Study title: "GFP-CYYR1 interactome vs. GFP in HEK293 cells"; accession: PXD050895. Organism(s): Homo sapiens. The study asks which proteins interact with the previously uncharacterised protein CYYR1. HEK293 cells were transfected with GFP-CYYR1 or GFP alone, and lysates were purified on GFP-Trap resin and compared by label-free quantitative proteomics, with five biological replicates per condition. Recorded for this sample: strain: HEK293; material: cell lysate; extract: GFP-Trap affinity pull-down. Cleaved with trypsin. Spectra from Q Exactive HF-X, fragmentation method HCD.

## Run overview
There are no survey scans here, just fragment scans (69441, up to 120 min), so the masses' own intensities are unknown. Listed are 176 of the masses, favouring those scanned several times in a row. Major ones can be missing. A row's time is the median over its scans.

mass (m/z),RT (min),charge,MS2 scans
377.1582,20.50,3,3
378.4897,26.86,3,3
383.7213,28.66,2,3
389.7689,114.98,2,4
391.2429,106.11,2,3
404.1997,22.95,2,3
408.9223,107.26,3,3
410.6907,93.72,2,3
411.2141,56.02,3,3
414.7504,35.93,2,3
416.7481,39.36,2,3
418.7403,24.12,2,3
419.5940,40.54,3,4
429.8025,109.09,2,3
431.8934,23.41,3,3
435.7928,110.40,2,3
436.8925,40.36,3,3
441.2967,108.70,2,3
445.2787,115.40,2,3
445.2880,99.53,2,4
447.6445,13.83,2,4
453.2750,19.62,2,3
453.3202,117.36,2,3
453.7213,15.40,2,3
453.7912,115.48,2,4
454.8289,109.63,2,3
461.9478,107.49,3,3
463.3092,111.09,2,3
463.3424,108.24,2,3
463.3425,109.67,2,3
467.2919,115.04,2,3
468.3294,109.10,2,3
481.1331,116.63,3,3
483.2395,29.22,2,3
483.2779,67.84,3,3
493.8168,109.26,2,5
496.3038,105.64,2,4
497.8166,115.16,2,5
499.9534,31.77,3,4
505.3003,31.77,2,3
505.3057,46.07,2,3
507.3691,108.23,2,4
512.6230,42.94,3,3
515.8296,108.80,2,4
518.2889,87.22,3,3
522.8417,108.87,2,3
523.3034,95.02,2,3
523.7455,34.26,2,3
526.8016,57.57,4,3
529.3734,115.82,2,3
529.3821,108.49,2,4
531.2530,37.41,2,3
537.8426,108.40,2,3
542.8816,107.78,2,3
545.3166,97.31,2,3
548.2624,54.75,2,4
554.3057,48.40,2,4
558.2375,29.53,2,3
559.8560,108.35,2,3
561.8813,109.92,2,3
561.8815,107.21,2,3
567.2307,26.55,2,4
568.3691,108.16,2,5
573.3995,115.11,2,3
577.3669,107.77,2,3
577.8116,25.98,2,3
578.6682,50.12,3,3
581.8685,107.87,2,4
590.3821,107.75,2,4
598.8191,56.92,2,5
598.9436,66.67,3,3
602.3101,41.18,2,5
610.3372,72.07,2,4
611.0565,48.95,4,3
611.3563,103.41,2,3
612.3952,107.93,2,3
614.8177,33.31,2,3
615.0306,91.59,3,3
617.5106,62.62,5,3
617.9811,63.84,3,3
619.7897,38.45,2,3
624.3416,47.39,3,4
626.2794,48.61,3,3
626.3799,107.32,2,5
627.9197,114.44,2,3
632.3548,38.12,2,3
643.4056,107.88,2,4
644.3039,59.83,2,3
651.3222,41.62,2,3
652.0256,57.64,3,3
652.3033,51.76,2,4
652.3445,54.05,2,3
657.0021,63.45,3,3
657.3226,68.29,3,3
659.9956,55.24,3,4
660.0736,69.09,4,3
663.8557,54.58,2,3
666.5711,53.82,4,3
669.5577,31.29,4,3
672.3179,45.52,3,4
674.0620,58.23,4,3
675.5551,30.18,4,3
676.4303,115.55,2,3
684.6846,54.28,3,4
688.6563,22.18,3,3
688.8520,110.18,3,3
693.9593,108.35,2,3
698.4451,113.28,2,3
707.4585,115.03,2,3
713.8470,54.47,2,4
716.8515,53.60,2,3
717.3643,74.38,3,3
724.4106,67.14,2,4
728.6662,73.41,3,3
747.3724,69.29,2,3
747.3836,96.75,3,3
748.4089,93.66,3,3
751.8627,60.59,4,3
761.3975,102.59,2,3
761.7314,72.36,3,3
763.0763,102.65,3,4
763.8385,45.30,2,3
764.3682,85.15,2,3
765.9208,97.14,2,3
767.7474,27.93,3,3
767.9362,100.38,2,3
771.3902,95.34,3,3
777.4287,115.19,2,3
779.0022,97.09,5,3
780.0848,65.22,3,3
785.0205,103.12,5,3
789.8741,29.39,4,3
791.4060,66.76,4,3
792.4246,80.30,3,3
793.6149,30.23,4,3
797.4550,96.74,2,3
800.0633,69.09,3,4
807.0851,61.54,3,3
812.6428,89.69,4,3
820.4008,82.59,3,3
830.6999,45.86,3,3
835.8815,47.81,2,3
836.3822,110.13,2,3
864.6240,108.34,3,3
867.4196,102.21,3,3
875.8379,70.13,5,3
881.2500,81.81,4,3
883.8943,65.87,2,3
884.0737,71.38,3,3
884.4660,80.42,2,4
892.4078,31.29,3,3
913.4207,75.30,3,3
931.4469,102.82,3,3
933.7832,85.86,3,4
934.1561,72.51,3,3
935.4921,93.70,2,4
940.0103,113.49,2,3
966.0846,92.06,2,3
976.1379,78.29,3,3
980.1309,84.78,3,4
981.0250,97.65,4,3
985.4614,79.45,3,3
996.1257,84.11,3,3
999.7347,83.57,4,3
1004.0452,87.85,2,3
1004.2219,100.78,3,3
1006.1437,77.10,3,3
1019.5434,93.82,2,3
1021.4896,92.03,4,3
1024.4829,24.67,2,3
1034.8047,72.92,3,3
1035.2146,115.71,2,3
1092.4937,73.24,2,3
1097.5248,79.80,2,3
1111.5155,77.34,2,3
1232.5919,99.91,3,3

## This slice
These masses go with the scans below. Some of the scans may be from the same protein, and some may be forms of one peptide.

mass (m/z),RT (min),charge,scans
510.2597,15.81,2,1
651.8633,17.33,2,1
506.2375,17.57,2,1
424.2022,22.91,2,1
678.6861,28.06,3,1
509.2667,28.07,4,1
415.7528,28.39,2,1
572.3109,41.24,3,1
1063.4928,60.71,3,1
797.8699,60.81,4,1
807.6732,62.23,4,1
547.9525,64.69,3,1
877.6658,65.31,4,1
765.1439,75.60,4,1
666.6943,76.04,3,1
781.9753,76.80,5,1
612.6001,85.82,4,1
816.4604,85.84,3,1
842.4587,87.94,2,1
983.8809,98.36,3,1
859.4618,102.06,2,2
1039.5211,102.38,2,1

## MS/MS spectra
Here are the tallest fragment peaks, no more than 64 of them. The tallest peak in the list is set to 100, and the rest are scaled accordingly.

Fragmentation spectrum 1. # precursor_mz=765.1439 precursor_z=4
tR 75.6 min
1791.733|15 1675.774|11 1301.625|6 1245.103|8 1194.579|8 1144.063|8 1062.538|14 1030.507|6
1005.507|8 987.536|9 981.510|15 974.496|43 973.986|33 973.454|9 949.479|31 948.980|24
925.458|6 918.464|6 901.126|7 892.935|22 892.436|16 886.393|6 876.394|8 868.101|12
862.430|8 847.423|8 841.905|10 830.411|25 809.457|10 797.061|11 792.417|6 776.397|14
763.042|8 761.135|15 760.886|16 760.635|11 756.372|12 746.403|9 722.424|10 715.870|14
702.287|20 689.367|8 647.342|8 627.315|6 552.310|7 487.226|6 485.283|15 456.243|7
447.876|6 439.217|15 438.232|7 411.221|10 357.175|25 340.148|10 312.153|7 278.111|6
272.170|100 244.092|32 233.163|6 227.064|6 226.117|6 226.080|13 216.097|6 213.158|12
Peptide: QDIVLTTYNILTHDYGTKGDSPLHSIR
ID confidence: near certain
Fragment matches: [(244.092, "b2"), (949.479, "y17++ iso1"), (830.411, "y22+++"), (357.175, "b3"), (948.980, "y17++"), (892.935, "y16++ iso1"), (760.886, "p-NH3++++"), (892.436, "y16++"), (761.135, "p-NH3++++ iso1"), (981.510, "y9"), (439.217, "b4-NH3"), (1062.538, "y19++"), (715.870, "y13++"), (226.080, "b2-H2O"), (213.158, "int IV"), (868.101, "y23+++"), (760.635, "p-H2O++++"), (841.905, "y15++"), (809.457, "y7"), (340.148, "b3-NH3"), (722.424, "y6"), (1144.063, "y20++"), (1005.507, "y18++"), (763.042, "y20+++"), (1245.103, "y22++"), (1194.579, "y21++"), (901.126, "y24+++"), (438.232, "b4-H2O"), (552.310, "b5-NH3"), (456.243, "b4"), (227.064, "b2-NH3"), (216.097, "a2"), (1030.507, "b9-H2O"), (792.417, "y7-NH3"), (278.111, "int YN")]

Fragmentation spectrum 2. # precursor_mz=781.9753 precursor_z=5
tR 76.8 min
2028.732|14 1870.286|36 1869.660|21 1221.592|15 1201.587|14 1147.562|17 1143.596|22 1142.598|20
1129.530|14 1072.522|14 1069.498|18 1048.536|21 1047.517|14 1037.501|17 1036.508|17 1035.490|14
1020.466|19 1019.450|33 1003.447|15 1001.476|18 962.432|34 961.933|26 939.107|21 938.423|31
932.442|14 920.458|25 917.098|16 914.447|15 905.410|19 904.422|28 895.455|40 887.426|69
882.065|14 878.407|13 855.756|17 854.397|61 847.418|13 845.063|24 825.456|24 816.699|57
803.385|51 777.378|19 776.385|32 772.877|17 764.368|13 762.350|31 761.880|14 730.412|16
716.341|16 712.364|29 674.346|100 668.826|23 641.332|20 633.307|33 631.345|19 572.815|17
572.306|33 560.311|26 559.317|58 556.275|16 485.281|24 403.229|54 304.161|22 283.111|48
Peptide: ASDDWWEGRHNGIDGLIPHQYIVVQDTEDGVVER
ID confidence: very likely
Fragment matches: [(674.346, "y6"), (887.426, "b23+++"), (854.397, "b22+++"), (559.317, "y5"), (816.699, "b21+++"), (403.229, "y3"), (803.385, "y7"), (962.432, "b17++ iso1"), (1019.450, "y9"), (762.350, "b20+++"), (904.422, "y8"), (961.933, "b17++"), (920.458, "b24+++"), (485.281, "y4-NH3"), (304.161, "y2"), (905.410, "b16++"), (1001.476, "b26+++"), (1129.530, "y10-H2O"), (1201.587, "b32+++")]

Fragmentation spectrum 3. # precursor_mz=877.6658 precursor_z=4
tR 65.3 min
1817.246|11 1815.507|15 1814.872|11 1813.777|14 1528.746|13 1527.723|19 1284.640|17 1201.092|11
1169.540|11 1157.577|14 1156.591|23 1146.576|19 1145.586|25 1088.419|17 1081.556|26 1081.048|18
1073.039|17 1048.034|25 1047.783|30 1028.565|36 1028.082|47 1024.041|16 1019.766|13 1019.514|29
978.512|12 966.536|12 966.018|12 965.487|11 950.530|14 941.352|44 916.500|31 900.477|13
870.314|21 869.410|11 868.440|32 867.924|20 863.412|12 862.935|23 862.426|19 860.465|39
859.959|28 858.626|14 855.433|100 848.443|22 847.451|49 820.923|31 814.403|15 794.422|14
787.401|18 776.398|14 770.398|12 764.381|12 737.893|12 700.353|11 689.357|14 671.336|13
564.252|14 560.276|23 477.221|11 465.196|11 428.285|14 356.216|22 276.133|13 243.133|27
Peptide: AEVCHTCGAAFQEDDVIMLNGTKEDVDVLKTR
ID confidence: toss-up
Fragment matches: [(860.465, "y15++ iso1"), (916.500, "y16++"), (859.959, "y15++"), (1081.556, "y19++ iso1"), (1145.586, "y20++"), (1081.048, "y19++"), (737.893, "y13++"), (966.018, "y17++"), (1201.092, "y21-NH3++")]

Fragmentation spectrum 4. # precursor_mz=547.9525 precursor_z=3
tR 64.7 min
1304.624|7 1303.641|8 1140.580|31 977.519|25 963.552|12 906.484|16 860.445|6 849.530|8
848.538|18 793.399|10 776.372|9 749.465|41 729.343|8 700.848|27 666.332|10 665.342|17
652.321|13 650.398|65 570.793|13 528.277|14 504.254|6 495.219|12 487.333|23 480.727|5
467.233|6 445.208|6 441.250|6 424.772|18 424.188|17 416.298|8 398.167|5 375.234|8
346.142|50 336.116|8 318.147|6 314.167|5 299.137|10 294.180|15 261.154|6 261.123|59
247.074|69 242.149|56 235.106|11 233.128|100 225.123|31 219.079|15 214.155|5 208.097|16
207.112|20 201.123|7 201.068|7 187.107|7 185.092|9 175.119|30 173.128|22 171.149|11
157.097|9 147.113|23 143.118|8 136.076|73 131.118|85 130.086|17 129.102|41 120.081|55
Peptide: IQPYYALQHSFFK
ID confidence: near certain
Fragment matches: [(136.076, "imm. Y"), (242.149, "b2"), (120.081, "imm. F"), (129.102, "y1-H2O"), (225.123, "b2-NH3"), (1140.580, "y9"), (700.848, "y11++"), (977.519, "b8"), (147.113, "y1"), (424.188, "int PYY"), (130.086, "y1-NH3"), (906.484, "y7"), (294.180, "y2"), (528.277, "y4"), (570.793, "y9++"), (652.321, "y10++"), (495.219, "int PYYA"), (793.399, "y6"), (666.332, "b11-NH3++"), (776.372, "y6-NH3"), (1303.641, "y10"), (441.250, "y3"), (398.167, "int YYA"), (214.155, "a2")]

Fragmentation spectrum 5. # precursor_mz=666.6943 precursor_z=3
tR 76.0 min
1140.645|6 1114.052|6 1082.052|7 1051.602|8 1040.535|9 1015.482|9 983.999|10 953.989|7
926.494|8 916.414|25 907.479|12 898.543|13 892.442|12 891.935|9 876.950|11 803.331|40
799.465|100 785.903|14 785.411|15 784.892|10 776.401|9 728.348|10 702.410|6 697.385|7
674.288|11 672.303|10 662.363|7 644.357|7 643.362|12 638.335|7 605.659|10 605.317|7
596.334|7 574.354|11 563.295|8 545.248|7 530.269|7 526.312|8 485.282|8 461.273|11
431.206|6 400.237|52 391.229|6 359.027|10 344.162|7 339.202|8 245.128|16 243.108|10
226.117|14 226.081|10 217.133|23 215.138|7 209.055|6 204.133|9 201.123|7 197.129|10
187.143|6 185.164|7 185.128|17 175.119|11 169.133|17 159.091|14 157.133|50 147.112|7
Peptide: ALPFWNEEIVPQIKEGK
ID confidence: near certain
Fragment matches: [(799.465, "y7"), (400.237, "y7++"), (157.133, "a2"), (803.331, "int PFWNEE"), (217.133, "int PF-CO"), (185.128, "b2"), (169.133, "int VP-CO"), (245.128, "int PF"), (785.411, "y13++"), (159.091, "imm. W"), (226.117, "int PQ"), (898.543, "y8"), (907.479, "y15++"), (674.288, "int PFWNE"), (461.273, "y4"), (574.354, "y5"), (197.129, "int VP"), (776.401, "y13-H2O++"), (204.133, "y2"), (926.494, "b16++"), (339.202, "int PQI"), (596.334, "int PQIKE"), (545.248, "int PFWN"), (147.112, "y1"), (605.317, "y15+++"), (702.410, "y6"), (1140.645, "y10"), (431.206, "int PFW"), (391.229, "y7-H2O++")]

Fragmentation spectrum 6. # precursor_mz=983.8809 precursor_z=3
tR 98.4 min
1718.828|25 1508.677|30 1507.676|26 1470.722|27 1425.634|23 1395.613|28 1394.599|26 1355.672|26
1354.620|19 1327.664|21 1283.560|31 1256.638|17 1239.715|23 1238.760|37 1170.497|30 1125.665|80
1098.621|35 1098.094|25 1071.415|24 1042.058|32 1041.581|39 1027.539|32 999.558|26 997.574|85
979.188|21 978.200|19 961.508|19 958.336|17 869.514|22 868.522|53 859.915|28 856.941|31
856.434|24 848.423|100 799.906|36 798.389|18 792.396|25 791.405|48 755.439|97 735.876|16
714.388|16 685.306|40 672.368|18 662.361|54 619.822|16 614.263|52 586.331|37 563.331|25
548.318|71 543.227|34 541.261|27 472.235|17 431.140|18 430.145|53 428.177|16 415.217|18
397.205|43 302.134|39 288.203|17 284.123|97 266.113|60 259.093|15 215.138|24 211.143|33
Peptide: SRSVIEQGGIQTVDQLIKELPELLQR
ID confidence: very likely
Fragment matches: [(755.439, "y6"), (997.574, "y8"), (1125.665, "y9"), (868.522, "y7"), (791.405, "b15-NH3++"), (1041.581, "b19++"), (1238.760, "y10"), (799.906, "b15++"), (1027.539, "b10"), (999.558, "a10"), (1098.094, "b20++"), (563.331, "y9++"), (978.200, "p-NH3+++"), (672.368, "b6"), (1256.638, "b12"), (735.876, "b14++"), (619.822, "b12-H2O++")]

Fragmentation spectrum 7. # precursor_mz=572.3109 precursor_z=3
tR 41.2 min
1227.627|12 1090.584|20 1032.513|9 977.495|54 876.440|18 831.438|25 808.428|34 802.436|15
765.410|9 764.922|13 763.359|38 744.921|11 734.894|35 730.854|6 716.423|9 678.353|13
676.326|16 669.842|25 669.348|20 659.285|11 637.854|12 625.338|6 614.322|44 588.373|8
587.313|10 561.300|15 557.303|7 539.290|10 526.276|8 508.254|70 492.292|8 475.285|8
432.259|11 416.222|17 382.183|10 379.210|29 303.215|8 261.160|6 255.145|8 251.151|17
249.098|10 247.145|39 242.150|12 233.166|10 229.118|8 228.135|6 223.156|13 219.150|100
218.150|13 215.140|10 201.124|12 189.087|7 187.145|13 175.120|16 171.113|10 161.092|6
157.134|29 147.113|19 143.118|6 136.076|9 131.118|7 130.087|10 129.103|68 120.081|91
Peptide: VFIQHITLSDEERK
ID confidence: near certain
Fragment matches: [(219.150, "a2"), (120.081, "imm. F"), (129.103, "y1-H2O"), (977.495, "y8"), (614.322, "y10++"), (247.145, "b2"), (763.359, "y6"), (734.894, "y12++"), (808.428, "y13++"), (379.210, "int IQH"), (669.842, "y11-NH3++"), (1090.584, "y9"), (669.348, "y11-H2O++"), (147.113, "y1"), (876.440, "y7"), (251.151, "int HI"), (676.326, "y5"), (561.300, "y4"), (223.156, "int HI-CO"), (678.353, "y11++"), (187.145, "int IT-CO"), (1227.627, "y10"), (201.124, "int LS"), (242.150, "int IQ"), (432.259, "y3"), (539.290, "y13+++"), (233.166, "int FI-CO"), (382.183, "y6++"), (130.087, "y1-NH3"), (215.140, "int IT"), (492.292, "int IQHI"), (526.276, "int FIQH"), (303.215, "y2"), (261.160, "int FI")]

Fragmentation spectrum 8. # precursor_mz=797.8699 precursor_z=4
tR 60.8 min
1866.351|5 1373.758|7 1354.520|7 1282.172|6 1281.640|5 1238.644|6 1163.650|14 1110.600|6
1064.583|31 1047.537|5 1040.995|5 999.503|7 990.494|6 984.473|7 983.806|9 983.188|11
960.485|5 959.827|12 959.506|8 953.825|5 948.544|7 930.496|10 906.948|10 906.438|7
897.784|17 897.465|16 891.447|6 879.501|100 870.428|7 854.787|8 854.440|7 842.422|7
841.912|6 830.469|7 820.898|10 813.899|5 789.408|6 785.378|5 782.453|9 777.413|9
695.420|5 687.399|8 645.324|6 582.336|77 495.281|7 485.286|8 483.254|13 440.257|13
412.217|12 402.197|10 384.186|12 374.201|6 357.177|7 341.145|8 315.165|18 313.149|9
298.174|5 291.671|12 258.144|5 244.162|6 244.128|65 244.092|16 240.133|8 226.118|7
Peptide: KYTELPHGAISEDQAVGPADIPCDSTGQTST
ID confidence: toss-up
Fragment matches: [(820.898, "b15++"), (870.428, "b16++"), (1110.600, "b10"), (785.378, "b14++")]

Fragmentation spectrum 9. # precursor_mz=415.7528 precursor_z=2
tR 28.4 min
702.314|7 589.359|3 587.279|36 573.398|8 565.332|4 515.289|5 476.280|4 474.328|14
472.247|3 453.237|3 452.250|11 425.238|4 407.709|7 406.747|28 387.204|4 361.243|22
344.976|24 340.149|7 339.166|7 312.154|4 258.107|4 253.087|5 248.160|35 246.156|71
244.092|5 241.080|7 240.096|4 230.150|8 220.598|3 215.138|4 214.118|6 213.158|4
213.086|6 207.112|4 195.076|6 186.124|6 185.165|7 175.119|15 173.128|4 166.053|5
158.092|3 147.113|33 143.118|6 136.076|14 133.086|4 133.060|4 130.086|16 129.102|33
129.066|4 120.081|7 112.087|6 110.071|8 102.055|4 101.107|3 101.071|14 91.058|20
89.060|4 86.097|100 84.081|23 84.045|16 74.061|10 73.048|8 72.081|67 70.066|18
Peptide: QEVIITK
ID confidence: near certain
Fragment matches: [(86.097, "imm. L/I"), (72.081, "imm. V"), (248.160, "y2"), (147.113, "y1"), (129.102, "y1-H2O"), (406.747, "p-H2O++"), (84.081, "imm. K-NH3"), (361.243, "y3"), (84.045, "imm. E-H2O"), (130.086, "y1-NH3"), (474.328, "y4"), (101.071, "a1"), (452.250, "b4-H2O"), (74.061, "imm. T"), (230.150, "y2-H2O"), (573.398, "y5"), (185.165, "int VI-CO"), (241.080, "b2-NH3"), (340.149, "b3-NH3"), (339.166, "b3-H2O"), (213.158, "int VI"), (102.055, "imm. E"), (240.096, "b2-H2O"), (565.332, "b5-H2O"), (215.138, "int IT"), (258.107, "b2"), (101.107, "imm. K"), (453.237, "b4-NH3")]

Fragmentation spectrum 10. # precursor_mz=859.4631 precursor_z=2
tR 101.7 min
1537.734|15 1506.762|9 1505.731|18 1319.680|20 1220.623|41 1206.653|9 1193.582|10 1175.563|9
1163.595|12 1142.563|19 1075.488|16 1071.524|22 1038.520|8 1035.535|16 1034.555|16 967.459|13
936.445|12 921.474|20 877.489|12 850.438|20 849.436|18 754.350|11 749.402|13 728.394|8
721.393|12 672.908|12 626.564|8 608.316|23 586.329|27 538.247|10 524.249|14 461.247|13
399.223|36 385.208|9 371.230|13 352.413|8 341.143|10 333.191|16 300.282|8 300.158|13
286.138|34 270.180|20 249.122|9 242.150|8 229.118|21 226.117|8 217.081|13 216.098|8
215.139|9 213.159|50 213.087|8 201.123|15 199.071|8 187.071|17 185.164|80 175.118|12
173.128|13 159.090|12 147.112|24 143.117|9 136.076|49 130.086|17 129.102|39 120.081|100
Peptide: LVGEVGELAELFQWK
ID confidence: near certain
Fragment matches: [(120.081, "imm. F"), (185.164, "a2"), (213.159, "b2"), (1220.623, "y10"), (129.102, "y1-H2O"), (399.223, "b4"), (286.138, "int VGE"), (147.112, "y1"), (608.316, "y4"), (229.118, "int EV"), (921.474, "y7"), (270.180, "b3"), (850.438, "y6"), (1319.680, "y11"), (1505.731, "y13"), (130.086, "y1-NH3"), (187.071, "int GE"), (1034.555, "y8"), (333.191, "y2"), (201.123, "int EV-CO"), (461.247, "y3"), (159.090, "imm. W"), (1163.595, "y9"), (721.393, "y5"), (385.208, "int VGEV")]

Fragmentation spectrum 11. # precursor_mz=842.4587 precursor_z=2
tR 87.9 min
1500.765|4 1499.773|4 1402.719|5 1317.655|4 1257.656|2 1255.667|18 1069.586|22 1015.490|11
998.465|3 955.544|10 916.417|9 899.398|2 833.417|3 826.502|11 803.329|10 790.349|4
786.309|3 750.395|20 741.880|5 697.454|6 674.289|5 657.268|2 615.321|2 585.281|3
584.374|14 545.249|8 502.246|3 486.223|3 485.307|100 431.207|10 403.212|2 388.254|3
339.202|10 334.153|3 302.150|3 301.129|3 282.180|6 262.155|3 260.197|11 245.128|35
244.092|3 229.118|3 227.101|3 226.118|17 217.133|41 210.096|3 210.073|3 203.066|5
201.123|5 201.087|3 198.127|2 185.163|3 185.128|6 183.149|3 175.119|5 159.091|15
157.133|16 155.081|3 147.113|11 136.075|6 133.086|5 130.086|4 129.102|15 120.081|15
Relative to scan 5, this peptide measures about 314.16 Da lighter. Shared peaks include that scan's b2 and y1. Moved by the same mass: scan 5's y5 to 260.197 (y2 here), y6 to 388.254 (y3 here), y7 to 485.307 (y4 here), y8 to 584.374 (y5 here), y10 to 826.502 (y7 here).
Peptide: ALPFWNEEIVPQIK
ID confidence: near certain
Fragment matches: [(485.307, "y4"), (217.133, "int PF-CO"), (245.128, "int PF"), (1069.586, "y9"), (750.395, "y12++"), (1255.667, "y10"), (226.118, "int PQ"), (157.133, "a2"), (120.081, "imm. F"), (129.102, "y1-H2O"), (159.091, "imm. W"), (584.374, "y5"), (826.502, "y7"), (260.197, "y2"), (147.113, "y1"), (431.207, "int PFW"), (955.544, "y8"), (803.329, "int PFWNEE"), (339.202, "int PQI"), (545.249, "int PFWN"), (185.128, "b2"), (697.454, "y6"), (282.180, "b3"), (674.289, "int PFWNE"), (1402.719, "y11"), (741.880, "y12-NH3++"), (1500.765, "y12 iso1"), (1499.773, "y12"), (130.086, "y1-NH3"), (301.129, "int WN"), (388.254, "y3"), (334.153, "int FW"), (244.092, "int NE"), (615.321, "b5")]

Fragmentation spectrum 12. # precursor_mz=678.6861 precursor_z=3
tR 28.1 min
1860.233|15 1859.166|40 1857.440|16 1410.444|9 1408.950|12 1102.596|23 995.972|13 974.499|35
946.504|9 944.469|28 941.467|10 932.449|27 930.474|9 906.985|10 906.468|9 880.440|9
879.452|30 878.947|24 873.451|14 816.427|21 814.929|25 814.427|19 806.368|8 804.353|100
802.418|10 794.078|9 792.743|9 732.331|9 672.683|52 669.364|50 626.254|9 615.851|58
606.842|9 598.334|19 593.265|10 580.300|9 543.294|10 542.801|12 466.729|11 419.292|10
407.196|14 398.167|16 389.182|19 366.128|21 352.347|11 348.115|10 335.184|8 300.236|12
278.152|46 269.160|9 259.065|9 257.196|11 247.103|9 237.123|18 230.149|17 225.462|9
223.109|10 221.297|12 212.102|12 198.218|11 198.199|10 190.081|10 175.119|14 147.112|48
Peptide: RELAAGAFGTKKPNADEMK
ID confidence: near certain
Fragment matches: [(804.353, "y7"), (615.851, "b12++"), (672.683, "p-H2O+++"), (669.364, "b7"), (147.112, "y1"), (278.152, "y2"), (974.499, "b10"), (879.452, "b17++ iso1"), (944.469, "b18++"), (932.449, "y8"), (814.929, "b16++ iso1"), (878.947, "b17++"), (1102.596, "b11"), (816.427, "b8"), (598.334, "b6"), (389.182, "y3-H2O"), (814.427, "b16++"), (230.149, "int TK"), (398.167, "int PNAD"), (873.451, "b9"), (407.196, "y3"), (212.102, "int PN"), (542.801, "b11-H2O++"), (466.729, "y8++"), (257.196, "int KK"), (593.265, "y5"), (543.294, "b11-NH3++"), (606.842, "b12-H2O++"), (946.504, "a10"), (930.474, "y18-H2O++"), (335.184, "b7++")]

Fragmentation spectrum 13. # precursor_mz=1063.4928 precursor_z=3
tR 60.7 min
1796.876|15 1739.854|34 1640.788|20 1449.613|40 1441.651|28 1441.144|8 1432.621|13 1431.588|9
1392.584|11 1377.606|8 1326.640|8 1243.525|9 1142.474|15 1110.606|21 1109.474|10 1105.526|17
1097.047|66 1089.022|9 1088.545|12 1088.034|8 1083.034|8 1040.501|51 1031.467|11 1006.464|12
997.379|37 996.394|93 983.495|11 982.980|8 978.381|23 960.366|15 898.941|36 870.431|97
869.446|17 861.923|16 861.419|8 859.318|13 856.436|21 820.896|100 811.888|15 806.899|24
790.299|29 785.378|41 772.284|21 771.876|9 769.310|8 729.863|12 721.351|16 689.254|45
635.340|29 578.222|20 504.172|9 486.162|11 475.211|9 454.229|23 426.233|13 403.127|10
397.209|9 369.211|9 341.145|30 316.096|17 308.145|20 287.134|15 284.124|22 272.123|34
Peptide: KYTELPHGAISEDQAVGPADIPCDSTGQTST
ID confidence: very likely
Fragment matches: [(820.896, "b15++"), (870.431, "b16++"), (996.394, "y10"), (1097.047, "b21++"), (1040.501, "b20++"), (785.378, "b14++"), (1449.613, "y15"), (898.941, "b17++"), (1739.854, "b16"), (341.145, "int GPAD"), (635.340, "b5"), (978.381, "y10-H2O"), (284.124, "int PAD"), (308.145, "y3"), (1640.788, "b15"), (316.096, "int PCD"), (869.446, "b7"), (861.923, "b16-NH3++"), (721.351, "b13++"), (1796.876, "b17"), (287.134, "int TGQ"), (811.888, "b15-H2O++"), (1088.545, "b21-H2O++ iso1"), (1392.584, "y14"), (1109.474, "y11"), (403.127, "int PCDS"), (397.209, "int PADI"), (475.211, "y5-H2O"), (504.172, "int PCDST"), (861.419, "b16-H2O++"), (982.980, "b19++"), (1088.034, "b21-H2O++")]

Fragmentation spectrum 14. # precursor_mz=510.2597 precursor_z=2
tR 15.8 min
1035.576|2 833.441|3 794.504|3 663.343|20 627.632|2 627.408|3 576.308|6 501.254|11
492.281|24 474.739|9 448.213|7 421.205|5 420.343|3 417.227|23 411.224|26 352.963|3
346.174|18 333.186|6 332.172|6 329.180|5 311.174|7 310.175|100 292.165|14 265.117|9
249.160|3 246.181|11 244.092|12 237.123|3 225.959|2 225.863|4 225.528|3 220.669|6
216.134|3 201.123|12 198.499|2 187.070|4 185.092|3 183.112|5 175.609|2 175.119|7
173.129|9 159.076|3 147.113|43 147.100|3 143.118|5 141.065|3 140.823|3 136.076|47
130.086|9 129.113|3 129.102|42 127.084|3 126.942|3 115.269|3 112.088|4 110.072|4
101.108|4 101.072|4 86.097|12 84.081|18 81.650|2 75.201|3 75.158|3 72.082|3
Peptide: ADGLSKDASR
ID confidence: near certain
Fragment matches: [(417.227, "y8++"), (663.343, "y6"), (84.081, "imm. K-NH3"), (86.097, "imm. L/I"), (244.092, "b3"), (501.254, "p-H2O++"), (474.739, "y9++"), (175.119, "y1"), (448.213, "y4"), (333.186, "y3"), (576.308, "y5"), (332.172, "y6++"), (187.070, "b2"), (112.088, "imm. R-NH3"), (101.108, "imm. K"), (159.076, "a2"), (129.113, "imm. R"), (833.441, "y8")]

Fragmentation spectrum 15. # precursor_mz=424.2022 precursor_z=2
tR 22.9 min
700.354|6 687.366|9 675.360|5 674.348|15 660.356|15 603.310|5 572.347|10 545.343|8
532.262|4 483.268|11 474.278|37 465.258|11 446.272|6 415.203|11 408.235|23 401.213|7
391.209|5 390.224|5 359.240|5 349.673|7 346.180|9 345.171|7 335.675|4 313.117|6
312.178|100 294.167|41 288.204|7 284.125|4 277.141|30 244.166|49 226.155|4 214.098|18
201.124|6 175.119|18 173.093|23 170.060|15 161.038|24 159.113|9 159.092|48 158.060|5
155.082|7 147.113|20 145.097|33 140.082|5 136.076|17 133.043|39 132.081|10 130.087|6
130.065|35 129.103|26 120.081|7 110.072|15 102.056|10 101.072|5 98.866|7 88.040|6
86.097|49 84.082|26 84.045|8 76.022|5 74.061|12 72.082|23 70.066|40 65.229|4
Peptide: GCDGGTIPK
ID confidence: very likely
Fragment matches: [(244.166, "y2"), (86.097, "imm. L/I"), (70.066, "imm. P"), (133.043, "a2"), (129.103, "y1-H2O"), (84.082, "imm. K-NH3"), (161.038, "b2"), (147.113, "y1"), (74.061, "imm. T"), (415.203, "p-H2O++"), (572.347, "y6"), (687.366, "y7"), (88.040, "imm. D"), (130.087, "y1-NH3"), (226.155, "y2-H2O"), (335.675, "y7-NH3++")]

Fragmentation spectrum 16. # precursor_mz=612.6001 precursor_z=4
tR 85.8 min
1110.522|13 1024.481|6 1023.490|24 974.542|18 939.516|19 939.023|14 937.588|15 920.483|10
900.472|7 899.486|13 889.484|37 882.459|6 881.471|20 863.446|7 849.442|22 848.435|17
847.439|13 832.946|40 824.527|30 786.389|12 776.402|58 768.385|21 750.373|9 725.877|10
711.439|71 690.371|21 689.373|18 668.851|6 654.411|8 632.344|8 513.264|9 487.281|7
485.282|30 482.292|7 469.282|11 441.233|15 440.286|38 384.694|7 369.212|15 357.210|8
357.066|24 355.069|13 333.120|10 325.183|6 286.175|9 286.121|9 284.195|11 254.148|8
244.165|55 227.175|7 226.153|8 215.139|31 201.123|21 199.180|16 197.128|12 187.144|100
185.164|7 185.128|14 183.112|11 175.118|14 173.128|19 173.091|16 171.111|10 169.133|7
Peptide: TLTAIAVILTNFHDGRPLPIER
ID confidence: very likely
Fragment matches: [(187.144, "a2"), (776.402, "y13++"), (832.946, "y14++"), (889.484, "y15++"), (215.139, "b2"), (974.542, "y17++"), (369.212, "b4-H2O"), (939.023, "y16++"), (175.118, "y1"), (197.128, "b2-H2O"), (284.195, "int IAV"), (469.282, "y8++"), (725.877, "y12++"), (286.175, "int LTA"), (357.210, "int TAIA"), (482.292, "b5-H2O"), (668.851, "y11++")]

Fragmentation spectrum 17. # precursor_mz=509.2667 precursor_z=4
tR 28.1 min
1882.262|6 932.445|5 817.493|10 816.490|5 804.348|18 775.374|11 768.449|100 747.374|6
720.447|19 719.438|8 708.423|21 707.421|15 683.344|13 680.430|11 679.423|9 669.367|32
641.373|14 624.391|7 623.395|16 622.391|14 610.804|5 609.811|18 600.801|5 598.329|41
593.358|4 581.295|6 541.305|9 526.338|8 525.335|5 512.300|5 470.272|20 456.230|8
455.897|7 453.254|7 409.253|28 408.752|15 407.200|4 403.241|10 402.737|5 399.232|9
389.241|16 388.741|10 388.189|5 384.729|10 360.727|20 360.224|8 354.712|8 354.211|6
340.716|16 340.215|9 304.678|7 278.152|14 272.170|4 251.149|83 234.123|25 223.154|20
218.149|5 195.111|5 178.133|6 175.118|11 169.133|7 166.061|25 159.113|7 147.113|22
Same neutral mass as scan 12, in a different charge state and at about the same time. Shared peaks include that scan's b6, b7, y1, y2, y3, y7 and y8.
Peptide: RELAAGAFGTKKPNADEMK
ID confidence: near certain
Fragment matches: [(598.329, "b6"), (669.367, "b7"), (147.113, "y1"), (470.272, "b4"), (609.811, "y11++"), (804.348, "y7"), (278.152, "y2"), (641.373, "a7"), (683.344, "y12++"), (399.232, "b3"), (541.305, "b5"), (456.230, "y12+++ iso1"), (455.897, "y12+++"), (581.295, "y10++"), (747.374, "y14++"), (932.445, "y8"), (600.801, "y11-H2O++"), (407.200, "y3")]
Likely co-fragmented peptide: RPEKPVPPPPPIAK, 3+, precursor 508.31. Ions: y2 218.149, y5 525.335, y6 622.391, b6 707.421, y7 719.438, y8 816.490

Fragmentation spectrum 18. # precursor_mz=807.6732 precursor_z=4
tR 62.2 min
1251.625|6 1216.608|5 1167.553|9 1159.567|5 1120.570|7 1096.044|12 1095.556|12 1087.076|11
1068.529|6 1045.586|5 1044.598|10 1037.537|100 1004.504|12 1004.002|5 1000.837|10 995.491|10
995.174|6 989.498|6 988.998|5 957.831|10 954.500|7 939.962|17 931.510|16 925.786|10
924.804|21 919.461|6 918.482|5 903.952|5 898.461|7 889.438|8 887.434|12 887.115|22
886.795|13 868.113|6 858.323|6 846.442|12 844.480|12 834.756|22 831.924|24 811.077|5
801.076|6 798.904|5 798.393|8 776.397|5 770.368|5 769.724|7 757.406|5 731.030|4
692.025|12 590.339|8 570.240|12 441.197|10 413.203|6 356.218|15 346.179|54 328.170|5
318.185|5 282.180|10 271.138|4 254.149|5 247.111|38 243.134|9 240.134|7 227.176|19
Peptide: unidentified

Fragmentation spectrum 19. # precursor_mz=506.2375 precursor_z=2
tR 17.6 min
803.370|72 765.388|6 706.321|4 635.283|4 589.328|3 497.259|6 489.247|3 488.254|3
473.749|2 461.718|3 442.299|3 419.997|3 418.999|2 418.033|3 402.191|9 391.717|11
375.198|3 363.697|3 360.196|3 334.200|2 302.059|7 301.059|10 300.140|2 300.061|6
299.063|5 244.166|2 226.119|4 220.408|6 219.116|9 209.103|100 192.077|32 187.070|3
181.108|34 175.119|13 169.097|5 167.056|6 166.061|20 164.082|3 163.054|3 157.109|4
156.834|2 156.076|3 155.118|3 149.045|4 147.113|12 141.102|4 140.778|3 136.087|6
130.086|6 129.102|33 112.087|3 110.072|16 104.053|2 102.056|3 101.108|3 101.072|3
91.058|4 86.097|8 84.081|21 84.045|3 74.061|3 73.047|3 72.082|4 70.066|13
Peptide: AHPAMEAER
ID confidence: near certain
Fragment matches: [(209.103, "b2"), (803.370, "y7"), (181.108, "a2"), (110.072, "imm. H"), (175.119, "y1"), (70.066, "imm. P"), (402.191, "y7++"), (169.097, "int PA"), (706.321, "y6"), (635.283, "y5"), (157.109, "y1-H2O"), (141.102, "int PA-CO"), (102.056, "imm. E"), (112.087, "imm. R-NH3"), (84.045, "imm. E-H2O"), (375.198, "y3"), (461.718, "y8-H2O++"), (300.140, "int PAM"), (104.053, "imm. M")]

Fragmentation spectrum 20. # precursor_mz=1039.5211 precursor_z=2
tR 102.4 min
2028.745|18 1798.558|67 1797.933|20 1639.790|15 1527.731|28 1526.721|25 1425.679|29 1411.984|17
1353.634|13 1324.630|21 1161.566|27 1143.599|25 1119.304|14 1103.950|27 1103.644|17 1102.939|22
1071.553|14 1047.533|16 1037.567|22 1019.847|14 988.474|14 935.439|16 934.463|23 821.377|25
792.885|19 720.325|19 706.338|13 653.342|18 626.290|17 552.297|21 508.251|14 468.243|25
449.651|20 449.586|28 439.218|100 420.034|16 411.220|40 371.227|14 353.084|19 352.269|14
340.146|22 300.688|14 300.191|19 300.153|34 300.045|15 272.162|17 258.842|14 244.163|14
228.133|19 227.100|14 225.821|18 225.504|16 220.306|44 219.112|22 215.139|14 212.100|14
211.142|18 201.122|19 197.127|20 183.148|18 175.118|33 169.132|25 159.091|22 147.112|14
Peptide: (-17.03)-QDIVLTTYNILTHDYGTK
ID confidence: near certain
Fragment matches: [(439.218, "b4"), (411.220, "a4"), (1425.679, "y12"), (1527.731, "y13 iso1"), (1161.566, "y10"), (1526.721, "y13"), (468.243, "y4"), (1143.599, "y10-H2O"), (821.377, "y7"), (934.463, "y8"), (340.146, "b3"), (1324.630, "y11"), (552.297, "b5"), (720.325, "y6"), (653.342, "b6"), (1047.533, "y9"), (1639.790, "y14"), (147.112, "y1")]

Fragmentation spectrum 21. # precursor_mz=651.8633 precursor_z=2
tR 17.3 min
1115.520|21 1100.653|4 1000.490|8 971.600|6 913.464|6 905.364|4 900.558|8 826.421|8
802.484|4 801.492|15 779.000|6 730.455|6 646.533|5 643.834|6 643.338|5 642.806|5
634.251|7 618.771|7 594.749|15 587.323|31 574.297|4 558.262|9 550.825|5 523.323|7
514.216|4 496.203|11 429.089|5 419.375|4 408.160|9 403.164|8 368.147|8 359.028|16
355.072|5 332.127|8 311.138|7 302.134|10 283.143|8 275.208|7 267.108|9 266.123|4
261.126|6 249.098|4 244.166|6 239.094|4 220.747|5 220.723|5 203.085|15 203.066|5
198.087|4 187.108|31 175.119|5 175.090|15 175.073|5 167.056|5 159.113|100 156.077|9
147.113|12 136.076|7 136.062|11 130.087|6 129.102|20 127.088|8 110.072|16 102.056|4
Peptide: AMEAVAAQGKAKK
ID confidence: near certain
Fragment matches: [(129.102, "y1-H2O"), (175.090, "a2"), (203.085, "b2"), (801.492, "y8"), (147.113, "y1"), (332.127, "b3"), (403.164, "b4"), (900.558, "y9"), (275.208, "y2"), (730.455, "y7"), (971.600, "y10"), (130.087, "y1-NH3"), (550.825, "y11++"), (1100.653, "y11"), (102.056, "imm. E")]

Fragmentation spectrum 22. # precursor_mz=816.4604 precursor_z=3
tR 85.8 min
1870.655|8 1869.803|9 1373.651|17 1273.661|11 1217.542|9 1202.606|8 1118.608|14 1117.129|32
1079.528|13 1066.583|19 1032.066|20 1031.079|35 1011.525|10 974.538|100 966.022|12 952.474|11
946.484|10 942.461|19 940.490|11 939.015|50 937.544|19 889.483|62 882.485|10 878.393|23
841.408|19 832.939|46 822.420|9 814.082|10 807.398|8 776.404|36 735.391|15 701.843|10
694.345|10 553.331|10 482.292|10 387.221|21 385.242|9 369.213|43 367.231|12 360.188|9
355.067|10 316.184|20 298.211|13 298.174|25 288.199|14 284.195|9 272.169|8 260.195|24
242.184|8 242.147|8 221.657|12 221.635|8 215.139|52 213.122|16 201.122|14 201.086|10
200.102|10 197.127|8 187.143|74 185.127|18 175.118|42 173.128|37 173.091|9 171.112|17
The same neutral mass as scan 16, at another charge and at about the same time. Recurring here: scan 16's b2, y1, y13++, y14++, y15++, y16++ and y17++.
Peptide: TLTAIAVILTNFHDGRPLPIER
ID confidence: very likely
Fragment matches: [(974.538, "y17++"), (187.143, "a2"), (889.483, "y15++"), (215.139, "b2"), (939.015, "y16++"), (832.939, "y14++"), (369.213, "b4-H2O"), (175.118, "y1"), (776.404, "y13++"), (1031.079, "y18++"), (1117.129, "y20++"), (298.174, "b3-H2O"), (387.221, "b4"), (316.184, "b3"), (1066.583, "y19++"), (937.544, "y8"), (185.127, "int AI"), (171.112, "int AV"), (966.022, "y17-NH3++"), (553.331, "b6-H2O"), (482.292, "b5-H2O"), (284.195, "int IAV"), (173.091, "int TA"), (197.127, "b2-H2O")]

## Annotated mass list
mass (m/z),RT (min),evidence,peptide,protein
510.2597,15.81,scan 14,ADGLSKDASR,HLTF
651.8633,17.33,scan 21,AMEAVAAQGKAKK,PGAM1
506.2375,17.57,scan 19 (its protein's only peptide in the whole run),AHPAMEAER,UBALD1 (rests on one peptide)
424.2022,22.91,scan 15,GCDGGTIPK,RTF2
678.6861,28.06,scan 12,RELAAGAFGTKKPNADEMK,HLTF
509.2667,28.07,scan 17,RELAAGAFGTKKPNADEMK,HLTF
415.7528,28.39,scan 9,QEVIITK,HLTF
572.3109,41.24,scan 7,VFIQHITLSDEERK,HLTF
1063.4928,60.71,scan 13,KYTELPHGAISEDQAVGPADIPCDSTGQTST,DCTPP1
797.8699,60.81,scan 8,KYTELPHGAISEDQAVGPADIPCDSTGQTST (uncertain),"DCTPP1, if the peptide is right"
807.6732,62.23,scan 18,unknown,-
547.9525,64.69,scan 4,IQPYYALQHSFFK,DYRK1A
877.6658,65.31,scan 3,AEVCHTCGAAFQEDDVIMLNGTKEDVDVLKTR (uncertain),"RTF2, if the peptide is right"
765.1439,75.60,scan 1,QDIVLTTYNILTHDYGTKGDSPLHSIR,HLTF
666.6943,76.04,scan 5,ALPFWNEEIVPQIKEGK,PGAM1 (or a close relative)
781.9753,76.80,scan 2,ASDDWWEGRHNGIDGLIPHQYIVVQDTEDGVVER,SRGAP2
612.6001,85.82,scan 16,TLTAIAVILTNFHDGRPLPIER,HLTF
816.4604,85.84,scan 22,TLTAIAVILTNFHDGRPLPIER,HLTF
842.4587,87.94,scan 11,ALPFWNEEIVPQIK,PGAM1 (or a close relative)
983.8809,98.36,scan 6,SRSVIEQGGIQTVDQLIKELPELLQR,PDCD6IP
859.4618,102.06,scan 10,LVGEVGELAELFQWK,DCTPP1
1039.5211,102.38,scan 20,(-17.03)-QDIVLTTYNILTHDYGTK,HLTF

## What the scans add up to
- Scans 1, 7, 9, 12, 14, 16, 17, 20 and 22: 7 peptides of Helicase-like transcription factor (HLTF, Q14527). These scans cover residues 301-322, 350-359, 524-550, 663-676, 953-959 and 978-996 of its 1009 residues.
- Scans 5, 11 and 21: 3 peptides of Phosphoglycerate mutase 1 (PGAM1, P18669). These scans cover residues 163-179 and 242-254 of its 254 residues. 2 of the peptides could also come from a close relative.
- Scans 10 and 13: 2 peptides of dCTP pyrophosphatase 1 (DCTPP1, Q9H773). These scans cover residues 60-74 and 140-170 of its 170 residues. Scan 8 may belong here too.